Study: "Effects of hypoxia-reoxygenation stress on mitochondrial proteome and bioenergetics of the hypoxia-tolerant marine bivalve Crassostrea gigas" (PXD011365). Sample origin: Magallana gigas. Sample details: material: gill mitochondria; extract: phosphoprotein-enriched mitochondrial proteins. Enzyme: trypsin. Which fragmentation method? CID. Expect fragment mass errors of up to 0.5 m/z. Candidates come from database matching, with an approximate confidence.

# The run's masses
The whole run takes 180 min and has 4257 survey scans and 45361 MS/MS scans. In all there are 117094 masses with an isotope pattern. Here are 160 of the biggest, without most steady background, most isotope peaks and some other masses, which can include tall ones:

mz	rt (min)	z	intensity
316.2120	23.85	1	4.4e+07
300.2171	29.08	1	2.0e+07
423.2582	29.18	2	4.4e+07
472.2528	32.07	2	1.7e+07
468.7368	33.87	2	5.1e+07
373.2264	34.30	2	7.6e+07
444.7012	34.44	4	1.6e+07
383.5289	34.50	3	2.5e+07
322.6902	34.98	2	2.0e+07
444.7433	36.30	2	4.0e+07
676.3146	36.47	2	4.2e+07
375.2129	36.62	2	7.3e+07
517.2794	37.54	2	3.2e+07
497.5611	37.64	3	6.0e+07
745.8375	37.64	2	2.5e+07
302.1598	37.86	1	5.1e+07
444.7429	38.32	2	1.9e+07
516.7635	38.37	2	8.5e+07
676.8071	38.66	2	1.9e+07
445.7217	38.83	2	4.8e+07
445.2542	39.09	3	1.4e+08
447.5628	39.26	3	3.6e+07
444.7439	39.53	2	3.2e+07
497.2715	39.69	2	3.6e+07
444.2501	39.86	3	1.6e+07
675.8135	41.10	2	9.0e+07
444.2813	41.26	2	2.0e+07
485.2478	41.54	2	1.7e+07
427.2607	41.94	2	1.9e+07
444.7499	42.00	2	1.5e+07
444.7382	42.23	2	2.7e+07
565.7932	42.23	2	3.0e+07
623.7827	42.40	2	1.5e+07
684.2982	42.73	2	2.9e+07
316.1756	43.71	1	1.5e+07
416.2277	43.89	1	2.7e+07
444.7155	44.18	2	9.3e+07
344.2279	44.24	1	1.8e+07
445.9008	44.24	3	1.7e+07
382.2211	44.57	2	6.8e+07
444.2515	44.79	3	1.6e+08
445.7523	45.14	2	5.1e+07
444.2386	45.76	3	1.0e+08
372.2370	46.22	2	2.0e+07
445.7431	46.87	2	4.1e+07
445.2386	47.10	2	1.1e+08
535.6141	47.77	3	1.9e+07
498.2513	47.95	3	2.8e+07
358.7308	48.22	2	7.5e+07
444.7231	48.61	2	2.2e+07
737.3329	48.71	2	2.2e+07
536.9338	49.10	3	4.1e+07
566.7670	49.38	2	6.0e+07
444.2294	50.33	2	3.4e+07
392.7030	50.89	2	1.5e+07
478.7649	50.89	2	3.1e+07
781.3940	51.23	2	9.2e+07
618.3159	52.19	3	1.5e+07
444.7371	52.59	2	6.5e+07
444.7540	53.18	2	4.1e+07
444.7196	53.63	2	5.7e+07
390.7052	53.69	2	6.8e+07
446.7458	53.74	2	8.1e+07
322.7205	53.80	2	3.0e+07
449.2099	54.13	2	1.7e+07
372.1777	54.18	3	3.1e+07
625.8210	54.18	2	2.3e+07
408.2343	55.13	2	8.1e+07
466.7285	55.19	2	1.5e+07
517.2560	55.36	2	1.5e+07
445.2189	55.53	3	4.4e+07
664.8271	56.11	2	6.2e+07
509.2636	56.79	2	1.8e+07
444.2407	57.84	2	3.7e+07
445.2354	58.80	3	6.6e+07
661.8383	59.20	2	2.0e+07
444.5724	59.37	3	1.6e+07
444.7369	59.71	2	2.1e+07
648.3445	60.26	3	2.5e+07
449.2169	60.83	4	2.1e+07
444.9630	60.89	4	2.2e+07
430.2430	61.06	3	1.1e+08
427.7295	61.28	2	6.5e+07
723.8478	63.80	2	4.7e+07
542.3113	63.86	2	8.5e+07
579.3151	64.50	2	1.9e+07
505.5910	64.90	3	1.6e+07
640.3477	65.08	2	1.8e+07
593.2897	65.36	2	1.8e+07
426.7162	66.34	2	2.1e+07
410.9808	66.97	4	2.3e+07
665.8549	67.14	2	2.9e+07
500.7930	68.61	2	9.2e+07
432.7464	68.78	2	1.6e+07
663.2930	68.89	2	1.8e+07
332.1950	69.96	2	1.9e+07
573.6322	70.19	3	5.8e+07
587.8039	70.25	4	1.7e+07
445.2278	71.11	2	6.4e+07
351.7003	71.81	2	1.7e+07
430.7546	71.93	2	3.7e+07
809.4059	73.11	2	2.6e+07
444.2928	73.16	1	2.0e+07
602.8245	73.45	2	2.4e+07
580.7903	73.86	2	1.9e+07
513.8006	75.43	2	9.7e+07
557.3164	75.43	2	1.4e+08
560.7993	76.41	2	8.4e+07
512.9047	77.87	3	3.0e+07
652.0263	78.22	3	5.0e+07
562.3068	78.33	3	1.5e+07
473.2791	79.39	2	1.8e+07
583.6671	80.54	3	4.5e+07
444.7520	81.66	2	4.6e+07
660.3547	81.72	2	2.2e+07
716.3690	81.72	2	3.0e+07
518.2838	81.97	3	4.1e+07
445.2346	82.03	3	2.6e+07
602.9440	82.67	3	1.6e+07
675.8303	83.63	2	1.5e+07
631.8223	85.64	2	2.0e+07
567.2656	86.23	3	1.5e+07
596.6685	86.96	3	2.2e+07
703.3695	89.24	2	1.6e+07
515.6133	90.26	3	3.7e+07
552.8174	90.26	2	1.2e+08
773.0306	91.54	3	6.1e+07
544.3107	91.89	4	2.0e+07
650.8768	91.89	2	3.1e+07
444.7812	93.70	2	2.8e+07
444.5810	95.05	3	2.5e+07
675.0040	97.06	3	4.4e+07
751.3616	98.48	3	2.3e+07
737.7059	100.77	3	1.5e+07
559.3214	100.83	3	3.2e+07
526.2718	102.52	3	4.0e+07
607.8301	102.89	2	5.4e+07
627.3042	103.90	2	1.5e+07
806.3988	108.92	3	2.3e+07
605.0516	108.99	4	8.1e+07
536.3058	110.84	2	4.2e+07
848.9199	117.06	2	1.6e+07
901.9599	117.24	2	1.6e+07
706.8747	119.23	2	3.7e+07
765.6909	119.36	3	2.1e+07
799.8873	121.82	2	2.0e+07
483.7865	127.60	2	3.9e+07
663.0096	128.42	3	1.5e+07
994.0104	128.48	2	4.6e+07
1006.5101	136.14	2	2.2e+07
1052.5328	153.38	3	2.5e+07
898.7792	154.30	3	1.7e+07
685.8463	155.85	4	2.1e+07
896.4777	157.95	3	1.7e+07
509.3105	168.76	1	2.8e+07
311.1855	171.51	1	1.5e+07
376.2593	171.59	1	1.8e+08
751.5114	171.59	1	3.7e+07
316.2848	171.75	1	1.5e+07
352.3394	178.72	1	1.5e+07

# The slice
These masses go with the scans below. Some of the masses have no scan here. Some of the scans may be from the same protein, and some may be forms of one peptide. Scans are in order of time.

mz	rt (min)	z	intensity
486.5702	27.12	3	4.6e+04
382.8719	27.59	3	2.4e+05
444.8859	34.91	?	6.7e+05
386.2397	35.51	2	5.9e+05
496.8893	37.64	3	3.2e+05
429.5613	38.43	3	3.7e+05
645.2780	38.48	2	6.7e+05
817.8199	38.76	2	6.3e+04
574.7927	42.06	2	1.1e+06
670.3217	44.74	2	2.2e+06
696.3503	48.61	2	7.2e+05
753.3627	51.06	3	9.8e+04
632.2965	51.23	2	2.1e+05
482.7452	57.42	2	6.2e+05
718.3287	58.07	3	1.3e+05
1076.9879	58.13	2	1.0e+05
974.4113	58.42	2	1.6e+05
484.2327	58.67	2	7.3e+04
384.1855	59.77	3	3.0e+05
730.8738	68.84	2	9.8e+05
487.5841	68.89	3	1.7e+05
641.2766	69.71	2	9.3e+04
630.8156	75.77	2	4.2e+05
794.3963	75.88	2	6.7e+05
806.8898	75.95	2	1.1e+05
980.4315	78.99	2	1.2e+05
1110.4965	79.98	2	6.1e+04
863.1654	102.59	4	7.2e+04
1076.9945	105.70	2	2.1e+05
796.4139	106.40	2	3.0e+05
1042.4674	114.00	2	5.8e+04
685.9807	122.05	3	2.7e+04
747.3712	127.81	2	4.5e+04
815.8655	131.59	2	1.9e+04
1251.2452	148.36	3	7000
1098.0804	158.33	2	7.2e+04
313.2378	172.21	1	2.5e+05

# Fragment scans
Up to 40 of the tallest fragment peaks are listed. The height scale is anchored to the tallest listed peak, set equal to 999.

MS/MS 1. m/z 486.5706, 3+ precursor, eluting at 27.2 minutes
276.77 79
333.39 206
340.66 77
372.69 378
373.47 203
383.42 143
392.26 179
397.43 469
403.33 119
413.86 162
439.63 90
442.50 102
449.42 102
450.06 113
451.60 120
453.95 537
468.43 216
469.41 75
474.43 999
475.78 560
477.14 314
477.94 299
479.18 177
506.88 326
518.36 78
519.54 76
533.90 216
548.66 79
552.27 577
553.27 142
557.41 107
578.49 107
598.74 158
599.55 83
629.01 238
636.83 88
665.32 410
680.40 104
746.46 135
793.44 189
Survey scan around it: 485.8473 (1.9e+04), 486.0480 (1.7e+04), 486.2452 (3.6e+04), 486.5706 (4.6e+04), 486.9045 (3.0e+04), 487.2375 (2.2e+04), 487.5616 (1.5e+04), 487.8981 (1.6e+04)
Peak labels: 392.26 y3 +GC(+57.02)R, 552.27 y4 +C(+57.02), 276.77 y4^2, 665.32 y5 +I, 333.39 y5^2, 439.63 y7^2 +VI, 680.40 b6, 340.66 b6^2, 793.44 b7 +I, 397.43 b7^2, 453.95 b8^2 +I, 533.90 b9^2 +C(+57.02), 553.27 y4+i
Call: KEHADVIIC(+57.02)GC(+57.02)R
Probability correct: 90%
From: UspA domain-containing protein (CGI_10014683, K1R9K2, Magallana gigas)

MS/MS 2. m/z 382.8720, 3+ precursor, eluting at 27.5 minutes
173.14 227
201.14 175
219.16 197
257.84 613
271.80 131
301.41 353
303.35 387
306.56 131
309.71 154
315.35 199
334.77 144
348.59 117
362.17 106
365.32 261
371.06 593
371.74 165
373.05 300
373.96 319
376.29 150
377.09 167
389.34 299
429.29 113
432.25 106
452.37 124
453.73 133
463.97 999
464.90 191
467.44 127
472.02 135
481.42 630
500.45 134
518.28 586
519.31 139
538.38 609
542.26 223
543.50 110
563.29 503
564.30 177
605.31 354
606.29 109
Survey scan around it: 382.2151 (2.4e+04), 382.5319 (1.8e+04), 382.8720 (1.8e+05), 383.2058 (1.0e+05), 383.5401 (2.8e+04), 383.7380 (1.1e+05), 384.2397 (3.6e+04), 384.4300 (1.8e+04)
Peak labels: 389.34 y3 +LEK, 518.28 y4 +E, 605.31 y5 +S, 303.35 y5^2, 481.42 y8^2 +KDI, 538.38 y9^2 +N, 429.29 b4, 542.26 b5 +I, 271.80 b5^2, 315.35 b6^2 +S, 377.09 prec-H2O^3, 519.31 y4+i, 606.29 y5+i
Call: ANKDISELEK
Probability correct: 99%
From: Uncharacterized protein (A0A8W8K7S6, Magallana gigas)

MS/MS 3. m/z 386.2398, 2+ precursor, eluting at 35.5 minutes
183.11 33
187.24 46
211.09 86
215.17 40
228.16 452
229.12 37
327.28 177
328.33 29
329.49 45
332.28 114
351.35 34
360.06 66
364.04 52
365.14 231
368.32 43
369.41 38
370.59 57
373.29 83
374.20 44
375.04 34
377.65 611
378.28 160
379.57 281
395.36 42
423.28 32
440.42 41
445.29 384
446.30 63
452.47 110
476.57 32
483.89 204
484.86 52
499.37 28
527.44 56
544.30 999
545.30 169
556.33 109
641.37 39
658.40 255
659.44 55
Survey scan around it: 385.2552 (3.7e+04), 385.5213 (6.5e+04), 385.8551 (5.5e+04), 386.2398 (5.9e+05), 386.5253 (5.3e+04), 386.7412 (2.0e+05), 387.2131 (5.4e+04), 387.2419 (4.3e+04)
Peak labels: 332.28 y3 +NAK, 445.29 y4 +L, 544.30 y5 +V, 658.40 y6 +N, 228.16 b2 +IN, 327.28 b3 +V, 440.42 b4 +L, 527.44 y5-NH3, 641.37 y6-NH3, 211.09 b2-NH3, 423.28 b4-NH3, 377.65 prec-H2O^2, 446.30 y4+i, 545.30 y5+i, 659.44 y6+i
Call: INVLNAK
Probability correct: 90%
Competing matches: LNVALNK, 5%
From: Uncharacterized protein (A0A8W8M3B3, Magallana gigas)

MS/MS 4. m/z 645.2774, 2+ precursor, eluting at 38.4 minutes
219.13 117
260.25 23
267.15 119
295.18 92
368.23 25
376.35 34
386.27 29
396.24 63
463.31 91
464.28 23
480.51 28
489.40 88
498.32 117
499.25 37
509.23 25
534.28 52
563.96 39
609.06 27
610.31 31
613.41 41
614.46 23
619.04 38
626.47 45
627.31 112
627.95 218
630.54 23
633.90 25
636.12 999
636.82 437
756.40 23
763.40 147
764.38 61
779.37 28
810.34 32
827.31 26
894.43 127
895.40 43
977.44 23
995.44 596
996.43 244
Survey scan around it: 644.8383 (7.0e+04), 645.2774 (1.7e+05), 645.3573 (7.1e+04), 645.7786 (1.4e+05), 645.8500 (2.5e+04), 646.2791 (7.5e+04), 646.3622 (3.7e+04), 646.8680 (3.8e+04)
Peak labels: 376.35 y3 +TQK, 463.31 y4 +S, 534.28 y5 +A, 763.40 y7 +ND, 894.43 y8 +M, 995.44 y9 +T, 498.32 y9^2, 563.96 y10^2 +M, 295.18 b2 +YM, 396.24 b3 +T, 756.40 b6 +MND, 827.31 b7 +A, 977.44 y9-H2O, 489.40 y9-H2O^2, 509.23 b4-H2O, 810.34 b7-NH3, 267.15 a2, 368.23 a3, 636.12 prec-H2O^2, 464.28 y4+i, 764.38 y7+i, 895.40 y8+i, 996.43 y9+i
Call: YMTMNDASTQK
Probability correct: 99%
From: Fibropellin-1 (A0A8W8JHD7, Magallana gigas)

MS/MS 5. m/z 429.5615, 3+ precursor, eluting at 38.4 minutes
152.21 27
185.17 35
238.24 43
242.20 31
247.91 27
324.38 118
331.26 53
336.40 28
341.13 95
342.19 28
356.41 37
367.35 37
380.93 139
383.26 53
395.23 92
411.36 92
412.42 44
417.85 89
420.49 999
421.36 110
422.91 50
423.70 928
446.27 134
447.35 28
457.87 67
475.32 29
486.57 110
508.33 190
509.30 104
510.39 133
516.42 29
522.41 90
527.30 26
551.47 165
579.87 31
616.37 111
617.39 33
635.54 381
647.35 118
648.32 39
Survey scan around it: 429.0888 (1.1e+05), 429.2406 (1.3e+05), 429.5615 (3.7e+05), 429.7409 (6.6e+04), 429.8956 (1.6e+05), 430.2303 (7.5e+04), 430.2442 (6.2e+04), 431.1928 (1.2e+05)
Peak labels: 152.21 y2^2 +RK, 475.32 y4 +GD, 238.24 y4^2, 647.35 y6 +GD, 324.38 y6^2, 380.93 y7^2 +I, 522.41 y10^2 +AIV, 579.87 y11^2 +D, 527.30 b5, 510.39 b5-NH3, 423.70 prec-H2O^3, 648.32 y6+i
Call: QDAIVIGDGDRK
Probability correct: 99%
From: Uncharacterized protein (A0A8W8MUH8, Magallana gigas)

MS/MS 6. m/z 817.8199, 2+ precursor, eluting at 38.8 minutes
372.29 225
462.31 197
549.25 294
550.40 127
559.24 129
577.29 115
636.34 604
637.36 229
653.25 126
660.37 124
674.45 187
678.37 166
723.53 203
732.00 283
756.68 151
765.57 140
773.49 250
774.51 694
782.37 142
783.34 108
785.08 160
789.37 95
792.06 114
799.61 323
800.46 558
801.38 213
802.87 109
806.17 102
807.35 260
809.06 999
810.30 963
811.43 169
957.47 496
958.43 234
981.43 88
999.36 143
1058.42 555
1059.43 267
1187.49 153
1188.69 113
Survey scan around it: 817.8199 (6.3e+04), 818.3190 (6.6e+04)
Peak labels: 462.31 y4, 549.25 y5 +S, 636.34 y6 +S, 957.47 y8 +FC(+71.04), 1058.42 y9 +T, 1187.49 y10 +E, 674.45 y11^2 +C(+57.02), 732.00 y12^2 +D, 782.37 y13^2 +T, 577.29 b5, 678.37 b6 +T, 999.36 b8 +FC(+71.04), 773.49 y13-H2O^2, 559.24 b5-H2O, 807.35 b7-H2O, 981.43 b8-H2O, 809.06 prec-H2O^2, 550.40 y5+i, 637.36 y6+i, 958.43 y8+i, 1059.43 y9+i
Call: ATDC(+57.02)ETFC(+71.04)SSGEEK
Probability correct: 90%
From: Fibropellin-1 (A0A8W8JHD7, Magallana gigas)

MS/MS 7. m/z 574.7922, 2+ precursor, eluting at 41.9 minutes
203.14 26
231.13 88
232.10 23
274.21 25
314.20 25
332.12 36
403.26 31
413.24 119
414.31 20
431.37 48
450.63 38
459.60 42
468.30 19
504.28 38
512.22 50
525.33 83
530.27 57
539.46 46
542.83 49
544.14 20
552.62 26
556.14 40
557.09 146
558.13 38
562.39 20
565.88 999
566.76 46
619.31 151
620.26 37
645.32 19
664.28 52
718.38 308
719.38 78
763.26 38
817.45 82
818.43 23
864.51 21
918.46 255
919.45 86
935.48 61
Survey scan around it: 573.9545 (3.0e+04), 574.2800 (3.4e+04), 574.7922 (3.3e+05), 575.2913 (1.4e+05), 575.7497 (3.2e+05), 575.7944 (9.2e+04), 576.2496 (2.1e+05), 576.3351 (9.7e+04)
Peak labels: 274.21 y2 +VR, 504.28 y4 +TE, 619.31 y5 +D, 718.38 y6 +V, 817.45 y7 +V, 918.46 y8 +T, 231.13 b2 +TE, 332.12 b3 +T, 530.27 b5 +VV, 645.32 b6 +D, 314.20 b3-H2O, 413.24 b4-H2O, 512.22 b5-H2O, 203.14 a2, 565.88 prec-H2O^2, 414.31 b4-H2O+i, 620.26 y5+i, 719.38 y6+i, 818.43 y7+i, 919.45 y8+i
Call: TETVVDTEVR
Probability correct: 99%
From: Fibropellin-1 (A0A8W8JHD7, Magallana gigas)

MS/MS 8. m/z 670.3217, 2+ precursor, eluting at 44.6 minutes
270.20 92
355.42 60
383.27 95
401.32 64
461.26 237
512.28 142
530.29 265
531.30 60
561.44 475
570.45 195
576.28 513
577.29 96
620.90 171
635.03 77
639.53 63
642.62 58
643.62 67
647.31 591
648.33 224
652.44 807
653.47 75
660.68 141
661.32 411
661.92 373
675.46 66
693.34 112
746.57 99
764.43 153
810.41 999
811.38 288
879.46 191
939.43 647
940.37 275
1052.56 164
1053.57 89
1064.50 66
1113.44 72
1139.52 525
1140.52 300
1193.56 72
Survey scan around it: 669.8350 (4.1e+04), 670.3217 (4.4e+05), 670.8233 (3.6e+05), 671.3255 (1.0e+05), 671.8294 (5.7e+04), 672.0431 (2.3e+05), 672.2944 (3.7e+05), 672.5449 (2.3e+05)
Peak labels: 461.26 y4, 576.28 y5 +D, 647.31 y6 +A, 810.41 y7 +Y, 939.43 y8 +E, 1052.56 y9 +L, 1139.52 y10 +S, 570.45 y10^2, 620.90 y11^2 +T, 401.32 b4, 530.29 b5 +E, 693.34 b6 +Y, 764.43 b7 +A, 879.46 b8 +D, 1064.50 b10 +GQ, 1193.56 b11 +E, 561.44 y10-H2O^2, 270.20 b3-H2O, 383.27 b4-H2O, 512.28 b5-H2O, 675.46 b6-H2O, 661.32 prec-H2O^2, 531.30 b5+i, 577.29 y5+i, 648.33 y6+i, 811.38 y7+i, 940.37 y8+i, 1053.57 y9+i, 1140.52 y10+i
Call: VTSLEYADGQEK
Probability correct: 99%
From: Small ribosomal subunit protein uS15m (A0A8W8J3R2, Magallana gigas)

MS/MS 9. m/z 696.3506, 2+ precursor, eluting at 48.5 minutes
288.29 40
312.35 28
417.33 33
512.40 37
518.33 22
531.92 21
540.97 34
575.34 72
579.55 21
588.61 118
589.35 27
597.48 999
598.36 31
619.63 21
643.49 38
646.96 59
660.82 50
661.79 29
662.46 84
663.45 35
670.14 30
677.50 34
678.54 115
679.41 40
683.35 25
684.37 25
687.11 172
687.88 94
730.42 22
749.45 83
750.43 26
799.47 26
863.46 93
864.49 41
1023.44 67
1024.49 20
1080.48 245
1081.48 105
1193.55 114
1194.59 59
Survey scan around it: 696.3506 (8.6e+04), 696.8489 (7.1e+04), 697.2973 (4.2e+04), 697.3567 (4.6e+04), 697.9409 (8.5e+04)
Peak labels: 288.29 y2 +LR, 417.33 y3 +E, 518.33 y4 +T, 575.34 y5 +G, 662.46 y6 +S, 749.45 y7 +S, 863.46 y8 +N, 1023.44 y9 +C(+57.02), 1080.48 y10 +G, 540.97 y10^2, 1193.55 y11 +L, 597.48 y11^2, 646.96 y12^2 +V, 312.35 b3 +VVL, 643.49 b6 +GC(+57.02)N, 730.42 b7 +S, 588.61 y11-H2O^2, 799.47 b8-H2O, 687.11 prec-H2O^2, 663.45 y6+i, 750.43 y7+i, 864.49 y8+i, 1024.49 y9+i, 1081.48 y10+i, 1194.59 y11+i
Call: VVLGC(+57.02)NSSGTELR
Probability correct: 99%
From: Synaptotagmin-1 (CGI_10009111, K1QCJ0, Magallana gigas)

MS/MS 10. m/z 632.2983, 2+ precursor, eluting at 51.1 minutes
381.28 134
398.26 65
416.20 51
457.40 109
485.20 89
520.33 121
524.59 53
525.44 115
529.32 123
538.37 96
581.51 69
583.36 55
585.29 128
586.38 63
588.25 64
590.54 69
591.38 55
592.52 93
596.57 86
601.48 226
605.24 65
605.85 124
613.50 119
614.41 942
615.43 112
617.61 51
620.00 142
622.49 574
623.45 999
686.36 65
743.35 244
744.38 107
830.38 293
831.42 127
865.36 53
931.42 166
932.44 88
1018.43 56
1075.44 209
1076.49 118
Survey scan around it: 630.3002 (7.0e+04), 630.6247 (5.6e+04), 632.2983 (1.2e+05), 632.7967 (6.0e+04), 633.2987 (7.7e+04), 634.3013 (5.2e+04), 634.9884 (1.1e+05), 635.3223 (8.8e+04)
Peak labels: 381.28 y3 +SFK, 585.29 y5 +GF, 686.36 y6 +T, 743.35 y7 +G, 830.38 y8 +S, 931.42 y9 +T, 1018.43 y10 +S, 1075.44 y11 +G, 538.37 y11^2, 457.40 y9-H2O^2, 416.20 b5-H2O, 865.36 b10-H2O, 623.45 prec-H2O^2, 586.38 y5+i, 744.38 y7+i, 831.42 y8+i, 932.44 y9+i, 1076.49 y11+i
Call: TSGSTSGTGFSFK
Probability correct: 99%
From: Fibropellin-1 (A0A8W8JHD7, Magallana gigas)

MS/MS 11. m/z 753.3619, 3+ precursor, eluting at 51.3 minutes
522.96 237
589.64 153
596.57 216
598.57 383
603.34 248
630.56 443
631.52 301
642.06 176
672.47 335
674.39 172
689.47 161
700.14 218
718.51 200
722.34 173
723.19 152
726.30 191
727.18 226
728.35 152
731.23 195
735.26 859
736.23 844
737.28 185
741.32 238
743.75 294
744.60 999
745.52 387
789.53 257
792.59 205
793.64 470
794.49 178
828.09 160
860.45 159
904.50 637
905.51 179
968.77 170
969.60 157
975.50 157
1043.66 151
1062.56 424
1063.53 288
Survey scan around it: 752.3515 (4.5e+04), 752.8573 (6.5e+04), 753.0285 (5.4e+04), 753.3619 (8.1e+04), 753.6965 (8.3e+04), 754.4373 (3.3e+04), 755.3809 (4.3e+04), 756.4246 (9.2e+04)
Peak labels: 603.34 y5, 674.39 y6 +A, 789.53 y7 +D, 860.45 y8 +A, 975.50 y9 +D, 1062.56 y10 +S, 793.64 y16^2, 672.47 b6, 968.77 b9 +PQA, 598.57 b12^2 +AGV, 642.06 b13^2 +S, 735.26 b15^2 +DA, 792.59 b16^2 +D, 828.09 b17^2 +A, 589.64 b12-H2O^2, 1063.53 y10+i
Call: TADKQQPQAAGVSDADADLEAR picked at isotope +1
Probability correct: 90%
From: Charged multivesicular body protein 2a (A0A8W8JE92, Magallana gigas)

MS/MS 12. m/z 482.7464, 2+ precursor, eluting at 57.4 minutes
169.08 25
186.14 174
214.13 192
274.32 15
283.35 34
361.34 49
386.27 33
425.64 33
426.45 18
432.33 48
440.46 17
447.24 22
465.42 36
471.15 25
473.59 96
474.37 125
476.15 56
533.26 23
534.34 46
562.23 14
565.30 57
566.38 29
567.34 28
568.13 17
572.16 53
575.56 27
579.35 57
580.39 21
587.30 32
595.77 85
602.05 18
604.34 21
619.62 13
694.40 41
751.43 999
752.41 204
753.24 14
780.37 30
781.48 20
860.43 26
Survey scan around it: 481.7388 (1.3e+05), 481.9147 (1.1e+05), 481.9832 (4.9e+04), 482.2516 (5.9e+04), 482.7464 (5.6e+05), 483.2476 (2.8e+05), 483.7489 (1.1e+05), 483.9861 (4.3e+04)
Peak labels: 274.32 y2 +VR, 361.34 y3 +S, 432.33 y4 +A, 579.35 y5 +F, 694.40 y6 +D, 751.43 y7 +G, 214.13 b2 +NV, 386.27 b4 +GD, 533.26 b5 +F, 604.34 b6 +A, 587.30 b6-NH3, 186.14 a2, 473.59 prec-H2O^2, 580.39 y5+i, 752.41 y7+i
Call: NVGDFASVR
Probability correct: 99%
From: Fibropellin-1 (A0A8W8JHD7, Magallana gigas)

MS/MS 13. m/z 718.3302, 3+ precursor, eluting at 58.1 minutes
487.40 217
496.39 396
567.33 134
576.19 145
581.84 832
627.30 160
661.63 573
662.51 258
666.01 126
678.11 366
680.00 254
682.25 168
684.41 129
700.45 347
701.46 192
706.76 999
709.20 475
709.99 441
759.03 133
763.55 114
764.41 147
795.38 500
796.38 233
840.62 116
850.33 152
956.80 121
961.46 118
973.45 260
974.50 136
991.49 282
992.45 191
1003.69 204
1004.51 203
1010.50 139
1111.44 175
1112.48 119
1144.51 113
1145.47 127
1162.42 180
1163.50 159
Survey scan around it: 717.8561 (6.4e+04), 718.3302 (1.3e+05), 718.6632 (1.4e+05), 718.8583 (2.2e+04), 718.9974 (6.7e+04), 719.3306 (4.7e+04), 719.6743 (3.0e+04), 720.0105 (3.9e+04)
Peak labels: 795.38 y7, 991.49 y9 +PV, 496.39 y9^2, 576.19 y10^2 +C(+57.02), 627.30 b6, 1162.42 b10, 581.84 b10^2, 680.00 b12^2 +PV, 759.03 b14^2 +GT, 840.62 b15^2 +Y, 487.40 y9-H2O^2, 796.38 y7+i, 992.45 y9+i, 1163.50 b10+i
Call: NPSTNLC(+57.02)TNC(+57.02)PVGTYNNVK
Probability correct: 60%
From: Fibropellin-1 (A0A8W8JHD7, Magallana gigas), if the peptide is right

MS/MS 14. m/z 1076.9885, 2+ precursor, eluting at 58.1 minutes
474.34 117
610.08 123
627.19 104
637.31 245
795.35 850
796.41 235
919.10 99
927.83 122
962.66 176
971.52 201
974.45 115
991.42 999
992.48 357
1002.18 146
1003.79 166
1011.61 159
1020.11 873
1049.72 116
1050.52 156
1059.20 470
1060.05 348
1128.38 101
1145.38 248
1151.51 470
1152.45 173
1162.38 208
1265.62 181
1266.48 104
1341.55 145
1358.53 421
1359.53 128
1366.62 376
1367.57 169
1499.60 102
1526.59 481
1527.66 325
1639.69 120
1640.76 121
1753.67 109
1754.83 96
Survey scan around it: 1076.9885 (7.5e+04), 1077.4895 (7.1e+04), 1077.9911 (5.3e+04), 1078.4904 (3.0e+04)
Peak labels: 474.34 y4, 637.31 y5 +Y, 795.35 y7 +GT, 991.42 y9 +PV, 1151.51 y10 +C(+57.02), 1265.62 y11 +N, 1366.62 y12 +T, 1526.59 y13 +C(+57.02), 1639.69 y14 +L, 1753.67 y15 +N, 927.83 y16^2 +T, 971.52 y17^2 +S, 1020.11 y18^2 +P, 627.19 b6, 1162.38 b10, 1358.53 b12 +PV, 974.45 y9-NH3, 919.10 y16-H2O^2, 1145.38 b10-NH3, 1341.55 b12-NH3, 1499.60 b14-NH3, 796.41 y7+i, 992.48 y9+i, 1152.45 y10+i, 1266.48 y11+i, 1359.53 b12+i, 1367.57 y12+i, 1527.66 y13+i, 1640.76 y14+i, 1754.83 y15+i
Call: NPSTNLC(+57.02)TNC(+57.02)PVGTYNNVK
Probability correct: 99%
From: Fibropellin-1 (A0A8W8JHD7, Magallana gigas)

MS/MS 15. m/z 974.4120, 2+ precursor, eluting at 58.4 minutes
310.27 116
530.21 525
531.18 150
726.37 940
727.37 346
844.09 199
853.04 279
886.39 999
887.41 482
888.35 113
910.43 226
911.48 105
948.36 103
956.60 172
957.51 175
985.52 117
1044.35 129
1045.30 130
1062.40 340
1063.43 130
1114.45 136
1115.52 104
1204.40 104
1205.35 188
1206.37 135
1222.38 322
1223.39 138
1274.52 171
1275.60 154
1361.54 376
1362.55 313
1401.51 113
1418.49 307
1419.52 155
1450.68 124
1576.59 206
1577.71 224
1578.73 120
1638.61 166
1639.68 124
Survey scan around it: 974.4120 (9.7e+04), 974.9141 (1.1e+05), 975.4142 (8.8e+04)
Peak labels: 310.27 y2 +YK, 530.21 y4 +GY, 726.37 y6 +PV, 886.39 y7 +C(+57.02), 985.52 y8 +V, 1114.45 y9 +E, 1274.52 y10 +C(+57.02), 1361.54 y11 +S, 1576.59 y13 +SQ, 853.04 y14^2 +Q, 1062.40 b9, 1222.38 b10 +C(+57.02), 1418.49 b12 +PV, 1638.61 b14 +GY, 1044.35 b9-H2O, 1045.30 b9-NH3, 1204.40 b10-H2O, 1205.35 b10-NH3, 1401.51 b12-NH3, 531.18 y4+i, 727.37 y6+i, 887.41 y7+i, 1063.43 b9+i, 1115.52 y9+i, 1206.37 b10-NH3+i, 1223.39 b10+i, 1275.60 y10+i, 1362.55 y11+i, 1419.52 b12+i, 1577.71 y13+i, 1639.68 b14+i
Call: NEQSQSC(+57.02)EVC(+57.02)PVGYYK
Probability correct: 99%
From: Fibropellin-1 (A0A8W8JHD7, Magallana gigas)

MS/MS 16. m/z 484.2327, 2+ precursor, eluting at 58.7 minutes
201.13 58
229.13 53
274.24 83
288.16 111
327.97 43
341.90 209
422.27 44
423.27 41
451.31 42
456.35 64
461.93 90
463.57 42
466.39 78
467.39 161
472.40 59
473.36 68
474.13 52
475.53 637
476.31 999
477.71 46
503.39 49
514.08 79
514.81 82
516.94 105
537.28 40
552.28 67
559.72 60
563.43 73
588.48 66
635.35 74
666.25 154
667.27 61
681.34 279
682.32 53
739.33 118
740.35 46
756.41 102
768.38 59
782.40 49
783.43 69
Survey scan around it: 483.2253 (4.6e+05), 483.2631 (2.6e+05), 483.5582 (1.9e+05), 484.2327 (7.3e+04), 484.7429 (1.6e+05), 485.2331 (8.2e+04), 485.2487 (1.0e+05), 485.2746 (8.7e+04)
Peak labels: no assignments
Call: no peptide assigned

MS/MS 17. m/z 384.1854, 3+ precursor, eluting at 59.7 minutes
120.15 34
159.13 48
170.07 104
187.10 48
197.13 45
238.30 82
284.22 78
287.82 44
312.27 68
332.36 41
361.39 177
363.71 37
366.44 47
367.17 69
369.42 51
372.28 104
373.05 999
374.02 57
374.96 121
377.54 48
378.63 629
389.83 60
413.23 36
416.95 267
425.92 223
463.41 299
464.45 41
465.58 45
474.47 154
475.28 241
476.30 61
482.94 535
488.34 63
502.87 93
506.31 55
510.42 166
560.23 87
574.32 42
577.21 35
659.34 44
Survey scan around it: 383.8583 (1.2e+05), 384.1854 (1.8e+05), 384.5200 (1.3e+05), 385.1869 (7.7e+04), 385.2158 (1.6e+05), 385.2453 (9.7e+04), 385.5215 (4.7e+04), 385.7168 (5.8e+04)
Peak labels: 312.27 y2 +HR, 475.28 y3 +Y, 238.30 y3^2, 574.32 y4 +V, 287.82 y4^2, 361.39 y5^2 +F, 425.92 y6^2 +E, 482.94 y7^2 +N, 577.21 b4, 416.95 y6-H2O^2, 413.23 b3-NH3, 560.23 b4-NH3, 120.15 imm. F, 476.30 y3+i
Call: WNEFVYHR
Probability correct: 99%
From: Fibropellin-1 (A0A8W8JHD7, Magallana gigas)

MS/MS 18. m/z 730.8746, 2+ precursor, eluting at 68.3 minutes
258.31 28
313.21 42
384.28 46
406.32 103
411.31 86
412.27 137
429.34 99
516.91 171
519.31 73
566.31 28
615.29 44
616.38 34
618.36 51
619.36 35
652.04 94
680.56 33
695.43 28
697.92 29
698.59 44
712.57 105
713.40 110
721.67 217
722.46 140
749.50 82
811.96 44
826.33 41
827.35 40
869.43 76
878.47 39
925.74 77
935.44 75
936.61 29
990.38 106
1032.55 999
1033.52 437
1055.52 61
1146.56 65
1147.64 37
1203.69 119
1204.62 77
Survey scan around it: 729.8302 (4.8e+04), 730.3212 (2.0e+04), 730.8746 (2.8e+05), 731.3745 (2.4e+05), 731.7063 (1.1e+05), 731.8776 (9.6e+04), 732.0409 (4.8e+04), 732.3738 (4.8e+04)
Peak labels: 406.32 y4, 519.31 y5 +I, 618.36 y6 +V, 749.50 y7 +M, 878.47 y8 +E, 935.44 y9 +G, 1032.55 y10 +P, 516.91 y10^2, 1146.56 y11 +N, 1203.69 y12 +G, 652.04 y13^2 +V, 680.56 y14^2 +G, 258.31 b3 +TGV, 429.34 b5 +GN, 712.57 b8 +PGE, 1055.52 b11 +MVI, 411.31 b5-H2O, 412.27 b5-NH3, 566.31 b7-NH3, 695.43 b8-NH3, 826.33 b9-NH3, 721.67 prec-H2O^2, 936.61 y9+i, 1033.52 y10+i, 1147.64 y11+i, 1204.62 y12+i
Call: TGVGNPGEMVISTAK
Probability correct: 99%
From: UspA domain-containing protein (CGI_10014683, K1R9K2, Magallana gigas)

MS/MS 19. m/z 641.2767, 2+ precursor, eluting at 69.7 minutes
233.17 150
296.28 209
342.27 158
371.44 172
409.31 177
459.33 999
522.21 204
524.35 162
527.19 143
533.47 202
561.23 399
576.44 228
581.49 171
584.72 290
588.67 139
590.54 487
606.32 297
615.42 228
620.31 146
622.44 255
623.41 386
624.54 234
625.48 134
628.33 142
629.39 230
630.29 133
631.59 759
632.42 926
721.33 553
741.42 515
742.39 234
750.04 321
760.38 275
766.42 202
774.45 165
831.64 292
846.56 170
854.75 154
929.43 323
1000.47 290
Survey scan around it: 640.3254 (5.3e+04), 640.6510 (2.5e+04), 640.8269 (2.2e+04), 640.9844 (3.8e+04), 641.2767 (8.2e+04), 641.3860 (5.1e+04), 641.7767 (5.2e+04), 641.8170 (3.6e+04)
Peak labels: 522.21 y5, 721.33 y7 +AQ, 561.23 b5, 760.38 b7 +AQ, 632.42 prec-H2O^2
Call: GMQMLAQSEEAS
Probability correct: 90%
From: Small ribosomal subunit protein uS15m (A0A8W8J3R2, Magallana gigas)

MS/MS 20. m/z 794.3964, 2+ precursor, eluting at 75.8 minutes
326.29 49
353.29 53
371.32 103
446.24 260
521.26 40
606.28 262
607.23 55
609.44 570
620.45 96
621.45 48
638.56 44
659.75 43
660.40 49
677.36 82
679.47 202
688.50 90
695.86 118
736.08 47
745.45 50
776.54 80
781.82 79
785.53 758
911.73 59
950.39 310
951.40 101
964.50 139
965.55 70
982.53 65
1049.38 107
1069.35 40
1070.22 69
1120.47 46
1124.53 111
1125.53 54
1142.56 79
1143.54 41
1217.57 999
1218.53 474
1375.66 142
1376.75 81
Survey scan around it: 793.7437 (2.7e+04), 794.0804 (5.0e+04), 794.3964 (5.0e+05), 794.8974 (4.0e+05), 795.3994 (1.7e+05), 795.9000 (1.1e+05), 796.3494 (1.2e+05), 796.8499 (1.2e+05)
Peak labels: 446.24 y4, 606.28 y5 +C(+57.02), 677.36 y6 +A, 776.54 y7 +V, 950.39 y8 +C(+71.04), 1049.38 y9 +V, 1120.47 y10 +A, 1217.57 y11 +P, 609.44 y11^2, 659.75 y12^2 +T, 1375.66 y13 +G, 688.50 y13^2, 371.32 b4, 638.56 b7 +PAV, 982.53 b10 +C(+71.04)VA, 1142.56 b11 +C(+57.02), 679.47 y13-H2O^2, 353.29 b4-H2O, 521.26 b6-H2O, 620.45 b7-H2O, 964.50 b10-H2O, 1124.53 b11-H2O, 785.53 prec-H2O^2, 607.23 y5+i, 621.45 b7-H2O+i, 951.40 y8+i, 1125.53 b11-H2O+i, 1143.54 b11+i, 1218.53 y11+i, 1376.75 y13+i
Call: VLGTPAVC(+71.04)VAC(+57.02)PSDK
Probability correct: 90%
From: Fibropellin-1 (A0A8W8JHD7, Magallana gigas)

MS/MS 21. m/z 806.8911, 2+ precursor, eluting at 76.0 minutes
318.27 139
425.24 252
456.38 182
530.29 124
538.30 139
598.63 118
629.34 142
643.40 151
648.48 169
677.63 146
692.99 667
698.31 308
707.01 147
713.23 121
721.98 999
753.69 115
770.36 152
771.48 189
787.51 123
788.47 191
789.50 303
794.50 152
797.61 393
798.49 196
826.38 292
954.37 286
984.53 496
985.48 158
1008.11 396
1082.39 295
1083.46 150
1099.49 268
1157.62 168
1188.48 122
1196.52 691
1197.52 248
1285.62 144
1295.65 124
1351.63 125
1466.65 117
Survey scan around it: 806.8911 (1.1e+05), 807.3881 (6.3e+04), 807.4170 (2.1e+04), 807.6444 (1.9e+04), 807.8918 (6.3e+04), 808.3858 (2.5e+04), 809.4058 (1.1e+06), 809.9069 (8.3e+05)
Peak labels: 425.24 y3 +YDK, 538.30 y4 +L, 698.31 y5 +C(+57.02), 826.38 y6 +Q, 954.37 y7 +Q, 1082.39 y8 +Q, 1196.52 y9 +N, 1295.65 y10 +V, 648.48 y10^2, 721.98 y11^2 +F, 318.27 b3 +GIF, 787.51 b7, 1188.48 b10 +QC(+57.02)L, 1351.63 b11 +Y, 1466.65 b12 +D, 770.36 b7-NH3, 797.61 prec-H2O^2, 1083.46 y8+i, 1197.52 y9+i
Call: GIFVNQQQC(+57.02)LYDK
Probability correct: 99%
From: Fibropellin-1 (A0A8W8JHD7, Magallana gigas)

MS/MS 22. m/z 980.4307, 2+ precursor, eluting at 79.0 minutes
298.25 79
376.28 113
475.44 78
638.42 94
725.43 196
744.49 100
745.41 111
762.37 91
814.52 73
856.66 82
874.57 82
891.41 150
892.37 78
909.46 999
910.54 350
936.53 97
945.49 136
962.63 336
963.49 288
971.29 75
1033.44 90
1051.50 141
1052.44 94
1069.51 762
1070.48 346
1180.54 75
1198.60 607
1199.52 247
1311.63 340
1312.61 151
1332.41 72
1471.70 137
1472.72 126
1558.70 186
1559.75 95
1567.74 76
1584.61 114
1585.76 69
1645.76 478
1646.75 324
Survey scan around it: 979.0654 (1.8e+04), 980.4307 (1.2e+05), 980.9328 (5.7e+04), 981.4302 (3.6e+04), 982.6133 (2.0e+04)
Peak labels: 376.28 y3 +TQK, 475.44 y4 +V, 638.42 y5 +Y, 725.43 y6 +S, 909.46 y8 +PS, 1069.51 y9 +C(+57.02), 1198.60 y10 +E, 1311.63 y11 +I, 1471.70 y12 +C(+57.02), 1558.70 y13 +S, 1645.76 y14 +S, 762.37 b6, 891.41 b7 +E, 1584.61 b13, 1180.54 y10-H2O, 814.52 y14-H2O^2, 298.25 b2-NH3, 744.49 b6-H2O, 745.41 b6-NH3, 1033.44 b8-H2O, 1567.74 b13-NH3, 1051.50 b8 or y9-H2O, 971.29 prec-H2O^2, 892.37 b7+i, 910.54 y8+i, 1070.48 y9+i, 1199.52 y10+i, 1312.61 y11+i, 1472.72 y12+i, 1559.75 y13+i, 1585.76 b13+i, 1646.75 y14+i
Call: WQSSC(+57.02)IEC(+57.02)PSSYVTQK
Probability correct: 99%
From: Fibropellin-1 (A0A8W8JHD7, Magallana gigas)

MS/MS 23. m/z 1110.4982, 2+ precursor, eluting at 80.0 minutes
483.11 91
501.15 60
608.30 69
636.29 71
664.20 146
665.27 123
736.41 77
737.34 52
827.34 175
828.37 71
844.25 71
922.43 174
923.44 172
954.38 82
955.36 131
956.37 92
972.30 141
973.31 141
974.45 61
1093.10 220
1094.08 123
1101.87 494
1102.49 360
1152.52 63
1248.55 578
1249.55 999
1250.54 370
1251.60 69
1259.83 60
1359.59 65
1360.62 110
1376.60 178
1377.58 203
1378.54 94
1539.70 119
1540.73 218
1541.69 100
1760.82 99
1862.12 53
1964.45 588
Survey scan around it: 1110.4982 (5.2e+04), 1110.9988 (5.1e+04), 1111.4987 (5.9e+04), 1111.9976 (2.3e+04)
Peak labels: 608.30 y5, 736.41 y6 +Q, 922.43 y7 +W, 1248.55 y10 +PTQ, 1376.60 y11 +Q, 1539.70 y12 +Y, 844.25 b7, 972.30 b8 +Q, 1359.59 y11-NH3, 501.15 b5-NH3, 664.20 b6-NH3, 827.34 b7-NH3, 954.38 b8-H2O, 955.36 b8-NH3, 1152.52 b10-H2O, 1101.87 prec-H2O^2, 828.37 b7-NH3+i, 956.37 b8-NH3+i
Call: QC(+57.02)ATGYYQPTQWQTSC(+57.02)IK
Probability correct: 90%
From: a variant or close relative of Fibropellin-1 (A0A8W8JHD7, Magallana gigas)

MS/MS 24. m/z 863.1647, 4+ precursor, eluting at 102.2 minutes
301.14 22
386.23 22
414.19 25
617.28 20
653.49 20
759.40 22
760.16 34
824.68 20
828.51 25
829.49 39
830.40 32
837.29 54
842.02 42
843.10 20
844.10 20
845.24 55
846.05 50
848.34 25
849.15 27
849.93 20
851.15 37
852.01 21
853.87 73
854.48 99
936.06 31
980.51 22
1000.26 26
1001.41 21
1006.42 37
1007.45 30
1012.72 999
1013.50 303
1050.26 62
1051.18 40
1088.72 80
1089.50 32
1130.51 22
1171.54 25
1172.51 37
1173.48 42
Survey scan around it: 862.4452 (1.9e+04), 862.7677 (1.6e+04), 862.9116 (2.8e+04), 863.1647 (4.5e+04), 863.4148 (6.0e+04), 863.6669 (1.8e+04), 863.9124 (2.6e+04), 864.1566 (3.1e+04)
Peak labels: no assignments
Call: unassigned

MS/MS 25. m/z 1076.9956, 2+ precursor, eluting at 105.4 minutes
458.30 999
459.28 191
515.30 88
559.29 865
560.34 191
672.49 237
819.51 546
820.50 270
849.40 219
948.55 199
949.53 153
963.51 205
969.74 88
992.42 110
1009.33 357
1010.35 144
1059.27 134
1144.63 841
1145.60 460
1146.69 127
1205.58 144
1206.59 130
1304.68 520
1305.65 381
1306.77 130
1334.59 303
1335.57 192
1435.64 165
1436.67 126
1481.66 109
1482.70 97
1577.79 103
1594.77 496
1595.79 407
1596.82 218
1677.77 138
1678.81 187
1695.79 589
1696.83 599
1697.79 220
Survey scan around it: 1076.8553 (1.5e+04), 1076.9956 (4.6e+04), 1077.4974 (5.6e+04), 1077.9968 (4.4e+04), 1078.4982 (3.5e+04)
Peak labels: 458.30 y4, 559.29 y5 +T, 672.49 y6 +I, 819.51 y7 +F, 948.55 y8 +E, 1144.63 y10 +PV, 1304.68 y11 +C(+57.02), 1435.64 y12 +M, 969.74 y16^2, 849.40 b7, 1009.33 b8 +C(+57.02), 1205.58 b10 +PV, 1334.59 b11 +E, 1481.66 b12 +F, 1594.77 b13 +I, 1695.79 b14 +T, 515.30 y9-H2O^2, 992.42 b8-NH3, 1577.79 b13-NH3, 1677.77 b14-H2O, 1678.81 b14-NH3, 459.28 y4+i, 560.34 y5+i, 820.50 y7+i, 949.53 y8+i, 1010.35 b8+i, 1145.60 y10+i, 1206.59 b10+i, 1305.65 y11+i, 1335.57 b11+i, 1436.67 y12+i, 1482.70 b12+i, 1595.79 b13+i, 1696.83 b14+i
Call: SQITC(+57.02)QMC(+57.02)PVEFITPGER
Probability correct: 99%
From: Fibropellin-1 (A0A8W8JHD7, Magallana gigas)

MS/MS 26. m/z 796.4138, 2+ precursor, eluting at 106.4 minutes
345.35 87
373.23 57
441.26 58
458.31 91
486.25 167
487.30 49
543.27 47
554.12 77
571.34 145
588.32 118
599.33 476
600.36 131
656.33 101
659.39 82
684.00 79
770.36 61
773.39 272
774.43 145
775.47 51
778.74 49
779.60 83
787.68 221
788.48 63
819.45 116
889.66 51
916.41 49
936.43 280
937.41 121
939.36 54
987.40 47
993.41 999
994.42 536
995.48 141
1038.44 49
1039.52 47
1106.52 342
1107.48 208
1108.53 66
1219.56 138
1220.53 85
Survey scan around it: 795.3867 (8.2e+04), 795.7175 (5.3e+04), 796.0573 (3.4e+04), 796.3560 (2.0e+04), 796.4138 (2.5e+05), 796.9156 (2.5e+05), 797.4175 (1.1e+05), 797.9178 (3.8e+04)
Peak labels: 345.35 y3 +LGR, 588.32 y5 +NE, 659.39 y6 +A, 773.39 y7 +N, 936.43 y8 +Y, 993.41 y9 +G, 1106.52 y10 +I, 1219.56 y11 +L, 684.00 y12^2 +F, 373.23 b4, 486.25 b5 +L, 599.33 b6 +I, 656.33 b7 +G, 819.45 b8 +Y, 916.41 b9-NH3, 987.40 b10-NH3, 458.31 a5, 571.34 a6, 787.68 prec-H2O^2, 487.30 b5+i, 600.36 b6+i, 774.43 y7+i, 937.41 y8+i, 994.42 y9+i, 1107.48 y10+i, 1220.53 y11+i
Call: GPAFLIGYNANELGR
Probability correct: 99%
From: Uncharacterized protein (A0A8W8MUH8, Magallana gigas)

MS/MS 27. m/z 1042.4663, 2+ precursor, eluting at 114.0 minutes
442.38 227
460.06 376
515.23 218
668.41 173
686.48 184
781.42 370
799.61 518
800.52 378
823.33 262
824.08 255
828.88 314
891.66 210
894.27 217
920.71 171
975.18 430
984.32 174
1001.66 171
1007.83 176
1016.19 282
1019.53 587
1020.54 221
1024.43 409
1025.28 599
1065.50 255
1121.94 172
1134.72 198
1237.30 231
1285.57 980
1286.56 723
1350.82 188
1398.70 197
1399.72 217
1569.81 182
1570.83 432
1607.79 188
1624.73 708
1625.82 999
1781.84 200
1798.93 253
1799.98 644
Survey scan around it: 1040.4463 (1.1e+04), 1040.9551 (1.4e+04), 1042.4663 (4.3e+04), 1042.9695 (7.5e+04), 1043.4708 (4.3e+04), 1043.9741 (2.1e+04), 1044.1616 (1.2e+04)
Peak labels: 515.23 y6, 1065.50 y11, 1285.57 y13 +GY, 1398.70 y14 +I, 1624.73 y16 +PE, 460.06 b5, 686.48 b7 +PE, 799.61 b8 +I, 1019.53 b10 +GY, 1134.72 b11 +D, 1569.81 b15, 1798.93 b18 +GGD, 1607.79 y16-NH3, 442.38 b5-H2O, 668.41 b7-H2O, 781.42 b8-H2O, 1001.66 b10-H2O, 1781.84 b18-NH3, 1020.54 b10+i, 1286.56 y13+i
Call: GVATMPEIGYDNTGYGGDPAV
Probability correct: 90%
From: Fibropellin-1 (A0A8W8JHD7, Magallana gigas)

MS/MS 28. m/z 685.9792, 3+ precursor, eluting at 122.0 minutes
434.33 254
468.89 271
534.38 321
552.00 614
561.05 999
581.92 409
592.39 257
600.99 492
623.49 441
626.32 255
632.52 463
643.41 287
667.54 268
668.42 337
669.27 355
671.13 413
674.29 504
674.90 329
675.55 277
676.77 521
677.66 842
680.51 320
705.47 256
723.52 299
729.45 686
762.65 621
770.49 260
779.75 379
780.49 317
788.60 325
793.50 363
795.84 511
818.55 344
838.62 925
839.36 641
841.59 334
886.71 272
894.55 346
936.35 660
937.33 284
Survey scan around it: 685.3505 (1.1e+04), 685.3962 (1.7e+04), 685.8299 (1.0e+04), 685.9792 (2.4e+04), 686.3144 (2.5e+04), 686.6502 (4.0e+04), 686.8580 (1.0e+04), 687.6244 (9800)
Peak labels: 434.33 y3 +WTK, 680.51 y5 +FV, 793.50 y6 +L, 894.55 y7 +T, 561.05 y9^2 +PE, 669.27 y11^2 +TD, 839.36 y14^2 +GHF, 936.35 b8, 468.89 b8^2, 581.92 b10^2 +PE, 632.52 b11^2 +T, 762.65 b13^2 +LF, 937.33 b8+i
Call: MSC(+57.02)GHFTDPETLFVWTK
Probability correct: 99%
From: Uncharacterized protein (A0A8W8JFU6, Magallana gigas)

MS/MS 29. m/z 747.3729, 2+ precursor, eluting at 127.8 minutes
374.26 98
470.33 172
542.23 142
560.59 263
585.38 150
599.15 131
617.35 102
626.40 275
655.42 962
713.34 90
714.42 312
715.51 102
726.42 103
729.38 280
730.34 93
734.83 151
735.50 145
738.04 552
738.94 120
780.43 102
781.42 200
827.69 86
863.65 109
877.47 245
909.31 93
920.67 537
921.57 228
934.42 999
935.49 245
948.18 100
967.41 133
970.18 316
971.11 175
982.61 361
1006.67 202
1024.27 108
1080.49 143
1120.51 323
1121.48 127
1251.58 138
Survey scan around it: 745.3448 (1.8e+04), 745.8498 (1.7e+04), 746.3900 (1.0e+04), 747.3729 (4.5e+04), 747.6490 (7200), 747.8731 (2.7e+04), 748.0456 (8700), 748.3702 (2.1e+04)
Peak labels: 470.33 y4, 585.38 y5 +D, 714.42 y6 +E, 877.47 y7 +Y, 934.42 y8 +G, 1120.51 y9 +W, 1251.58 y10 +M, 626.40 y10^2, 374.26 b3 +EIM, 617.35 b5 +WG, 780.43 b6 +Y, 909.31 b7 +E, 1024.27 b8 +D, 1121.48 b9 +P, 542.23 b4-H2O, 738.04 prec-H2O^2, 715.51 y6+i, 935.49 y8+i
Call: EIMWGYEDPLLK
Probability correct: 99%
From: Cytoplasmic FMR1-interacting protein (CGI_10013046, K1PWQ9, Magallana gigas)

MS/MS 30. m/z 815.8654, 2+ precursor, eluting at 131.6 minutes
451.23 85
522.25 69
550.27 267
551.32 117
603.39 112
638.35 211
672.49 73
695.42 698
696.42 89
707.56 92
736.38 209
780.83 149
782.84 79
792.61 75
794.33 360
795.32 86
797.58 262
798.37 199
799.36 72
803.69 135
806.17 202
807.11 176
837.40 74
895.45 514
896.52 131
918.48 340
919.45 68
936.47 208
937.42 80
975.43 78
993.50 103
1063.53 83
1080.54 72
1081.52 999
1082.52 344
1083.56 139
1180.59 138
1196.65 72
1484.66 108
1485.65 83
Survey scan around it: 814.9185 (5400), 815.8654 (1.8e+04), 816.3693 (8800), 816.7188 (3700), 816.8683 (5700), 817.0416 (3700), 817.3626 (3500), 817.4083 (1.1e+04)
Peak labels: 551.32 y4, 638.35 y5 +S, 695.42 y6 +G, 794.33 y7 +V, 895.45 y8 +T, 1081.52 y9 +W, 1180.59 y10 +V, 672.49 y11^2 +Y, 451.23 b4, 550.27 b5 +V, 736.38 b6 +W, 837.40 b7 +T, 936.47 b8 +V, 993.50 b9 +G, 1080.54 b10 +S, 1484.66 b13 +C(+57.02)LM, 1063.53 y9-H2O, 918.48 b8-H2O, 975.43 b9-H2O, 522.25 a5, 696.42 y6+i, 795.32 y7+i, 896.52 y8+i, 937.42 b8+i, 1082.52 y9+i, 1485.65 b13+i
Call: DGDYVWTVGSC(+57.02)LMK
Probability correct: 99%
From: Fibropellin-1 (A0A8W8JHD7, Magallana gigas)

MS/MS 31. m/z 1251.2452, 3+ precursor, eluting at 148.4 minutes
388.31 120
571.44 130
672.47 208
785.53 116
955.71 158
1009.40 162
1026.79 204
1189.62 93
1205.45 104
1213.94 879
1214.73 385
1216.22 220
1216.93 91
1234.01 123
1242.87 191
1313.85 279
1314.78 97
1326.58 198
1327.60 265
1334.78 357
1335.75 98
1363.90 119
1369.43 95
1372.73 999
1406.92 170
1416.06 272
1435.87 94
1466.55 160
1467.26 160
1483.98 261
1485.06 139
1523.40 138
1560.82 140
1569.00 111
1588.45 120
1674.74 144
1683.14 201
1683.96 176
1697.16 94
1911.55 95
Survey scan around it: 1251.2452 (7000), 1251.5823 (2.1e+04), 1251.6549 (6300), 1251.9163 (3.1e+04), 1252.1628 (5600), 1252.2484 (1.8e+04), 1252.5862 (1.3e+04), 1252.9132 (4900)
Peak labels: 388.31 y4, 1213.94 y21^2, 1416.06 y25^2, 1466.55 y26^2 +T, 1009.40 b10, 1326.58 b13 +PGY, 1569.00 b28^2, 1683.14 b30^2 +DI
Call: YTADAGEITSPGYPNVNYANFQTC(+57.02)TWTIDIPSGK
Probability correct: 60%
From: Fibropellin-1 (A0A8W8JHD7, Magallana gigas), if the peptide is right

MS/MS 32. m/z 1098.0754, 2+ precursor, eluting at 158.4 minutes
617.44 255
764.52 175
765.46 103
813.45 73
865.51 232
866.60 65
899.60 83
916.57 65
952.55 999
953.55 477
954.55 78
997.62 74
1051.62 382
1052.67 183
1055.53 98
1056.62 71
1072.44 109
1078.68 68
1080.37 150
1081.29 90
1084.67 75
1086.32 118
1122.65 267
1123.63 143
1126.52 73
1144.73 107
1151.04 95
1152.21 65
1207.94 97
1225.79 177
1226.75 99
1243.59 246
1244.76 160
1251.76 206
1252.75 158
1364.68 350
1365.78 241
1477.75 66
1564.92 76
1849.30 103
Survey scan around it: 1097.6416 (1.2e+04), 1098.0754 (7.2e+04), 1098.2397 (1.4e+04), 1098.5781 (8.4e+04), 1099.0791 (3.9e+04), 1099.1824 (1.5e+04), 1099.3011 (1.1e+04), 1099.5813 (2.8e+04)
Peak labels: 617.44 y6, 764.52 y7 +F, 865.51 y8 +T, 952.55 y9 +S, 1051.62 y10 +V, 1122.65 y11 +A, 1251.76 y12 +E, 1364.68 y13 +L, 1477.75 y14 +I, 1564.92 y15 +S, 1144.73 b11, 1243.59 b12 +V, 813.45 b8-H2O, 1055.53 b10-H2O, 1126.52 b11-H2O, 1225.79 b12-H2O, 916.57 a9, 765.46 y7+i, 866.60 y8+i, 953.55 y9+i, 1052.67 y10+i, 1056.62 b10-H2O+i, 1123.63 y11+i, 1226.75 b12-H2O+i, 1244.76 b12+i, 1252.75 y12+i, 1365.78 y13+i
Call: IESSVDSILEAVSTFGNVISK
Probability correct: 99%
From: Latrophilin-2 (CGI_10018684, K1RZC1, Magallana gigas)

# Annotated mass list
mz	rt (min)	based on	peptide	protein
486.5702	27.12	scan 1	KEHADVIIC(+57.02)GC(+57.02)R	UspA domain-containing protein (K1R9K2)
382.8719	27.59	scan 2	ANKDISELEK	Uncharacterized protein (A0A8W8K7S6)
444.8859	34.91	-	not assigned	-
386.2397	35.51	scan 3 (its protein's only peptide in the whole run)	INVLNAK	Uncharacterized protein (A0A8W8M3B3) (rests on one peptide)
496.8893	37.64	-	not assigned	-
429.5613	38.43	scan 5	QDAIVIGDGDRK	Uncharacterized protein (A0A8W8MUH8)
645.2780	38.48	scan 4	YMTMNDASTQK	Fibropellin-1 (A0A8W8JHD7)
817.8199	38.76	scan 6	ATDC(+57.02)ETFC(+71.04)SSGEEK	Fibropellin-1 (A0A8W8JHD7)
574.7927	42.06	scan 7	TETVVDTEVR	Fibropellin-1 (A0A8W8JHD7)
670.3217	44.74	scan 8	VTSLEYADGQEK	Small ribosomal subunit protein uS15m (A0A8W8J3R2)
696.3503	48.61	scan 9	VVLGC(+57.02)NSSGTELR	Synaptotagmin-1 (K1QCJ0)
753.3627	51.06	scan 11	TADKQQPQAAGVSDADADLEAR picked at isotope +1	Charged multivesicular body protein 2a (A0A8W8JE92)
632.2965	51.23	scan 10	TSGSTSGTGFSFK	Fibropellin-1 (A0A8W8JHD7)
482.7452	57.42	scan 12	NVGDFASVR	Fibropellin-1 (A0A8W8JHD7)
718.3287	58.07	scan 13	NPSTNLC(+57.02)TNC(+57.02)PVGTYNNVK (uncertain)	Fibropellin-1 (A0A8W8JHD7), if the peptide is right
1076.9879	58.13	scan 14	NPSTNLC(+57.02)TNC(+57.02)PVGTYNNVK	Fibropellin-1 (A0A8W8JHD7)
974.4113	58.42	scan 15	NEQSQSC(+57.02)EVC(+57.02)PVGYYK	Fibropellin-1 (A0A8W8JHD7)
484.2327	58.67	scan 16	not assigned	-
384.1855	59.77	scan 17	WNEFVYHR	Fibropellin-1 (A0A8W8JHD7)
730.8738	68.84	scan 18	TGVGNPGEMVISTAK	UspA domain-containing protein (K1R9K2)
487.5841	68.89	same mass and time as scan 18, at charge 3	TGVGNPGEMVISTAK	UspA domain-containing protein (K1R9K2)
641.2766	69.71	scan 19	GMQMLAQSEEAS	Small ribosomal subunit protein uS15m (A0A8W8J3R2)
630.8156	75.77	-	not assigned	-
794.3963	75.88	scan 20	VLGTPAVC(+71.04)VAC(+57.02)PSDK	Fibropellin-1 (A0A8W8JHD7)
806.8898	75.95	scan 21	GIFVNQQQC(+57.02)LYDK	Fibropellin-1 (A0A8W8JHD7)
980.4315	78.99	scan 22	WQSSC(+57.02)IEC(+57.02)PSSYVTQK	Fibropellin-1 (A0A8W8JHD7)
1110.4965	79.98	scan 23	QC(+57.02)ATGYYQPTQWQTSC(+57.02)IK	a variant or close relative of Fibropellin-1 (A0A8W8JHD7)
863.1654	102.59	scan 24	not assigned	-
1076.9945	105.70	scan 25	SQITC(+57.02)QMC(+57.02)PVEFITPGER	Fibropellin-1 (A0A8W8JHD7)
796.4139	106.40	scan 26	GPAFLIGYNANELGR	Uncharacterized protein (A0A8W8MUH8)
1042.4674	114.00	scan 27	GVATMPEIGYDNTGYGGDPAV	Fibropellin-1 (A0A8W8JHD7)
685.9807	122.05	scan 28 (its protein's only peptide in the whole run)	MSC(+57.02)GHFTDPETLFVWTK	Uncharacterized protein (A0A8W8JFU6) (rests on one peptide)
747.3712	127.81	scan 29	EIMWGYEDPLLK	Cytoplasmic FMR1-interacting protein (K1PWQ9)
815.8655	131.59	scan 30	DGDYVWTVGSC(+57.02)LMK	Fibropellin-1 (A0A8W8JHD7)
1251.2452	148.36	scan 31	YTADAGEITSPGYPNVNYANFQTC(+57.02)TWTIDIPSGK (uncertain)	Fibropellin-1 (A0A8W8JHD7), if the peptide is right
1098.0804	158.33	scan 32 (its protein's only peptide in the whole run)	IESSVDSILEAVSTFGNVISK	Latrophilin-2 (K1RZC1) (rests on one peptide)
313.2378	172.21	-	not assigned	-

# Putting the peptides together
- Scans 1 and 18: 2 peptides of UspA domain-containing protein (CGI_10014683, K1R9K2, Magallana gigas). These scans cover residues 93-119 of its 160 residues.
- Scans 4, 6, 7, 10, 12, 14, 15, 17, 20, 21, 22, 23, 25, 27 and 30: 15 peptides of Fibropellin-1 (A0A8W8JHD7, Magallana gigas) or of its close relatives. Scans 13 and 31 may belong here too.
- Scans 5 and 26: 2 peptides of Uncharacterized protein (A0A8W8MUH8, Magallana gigas). These scans cover residues 1427-1438 and 1513-1527 of its 2295 residues.
- Scans 8 and 19: 2 peptides of Small ribosomal subunit protein uS15m (A0A8W8J3R2, Magallana gigas). These scans cover residues 192-203 and 414-425 of its 425 residues.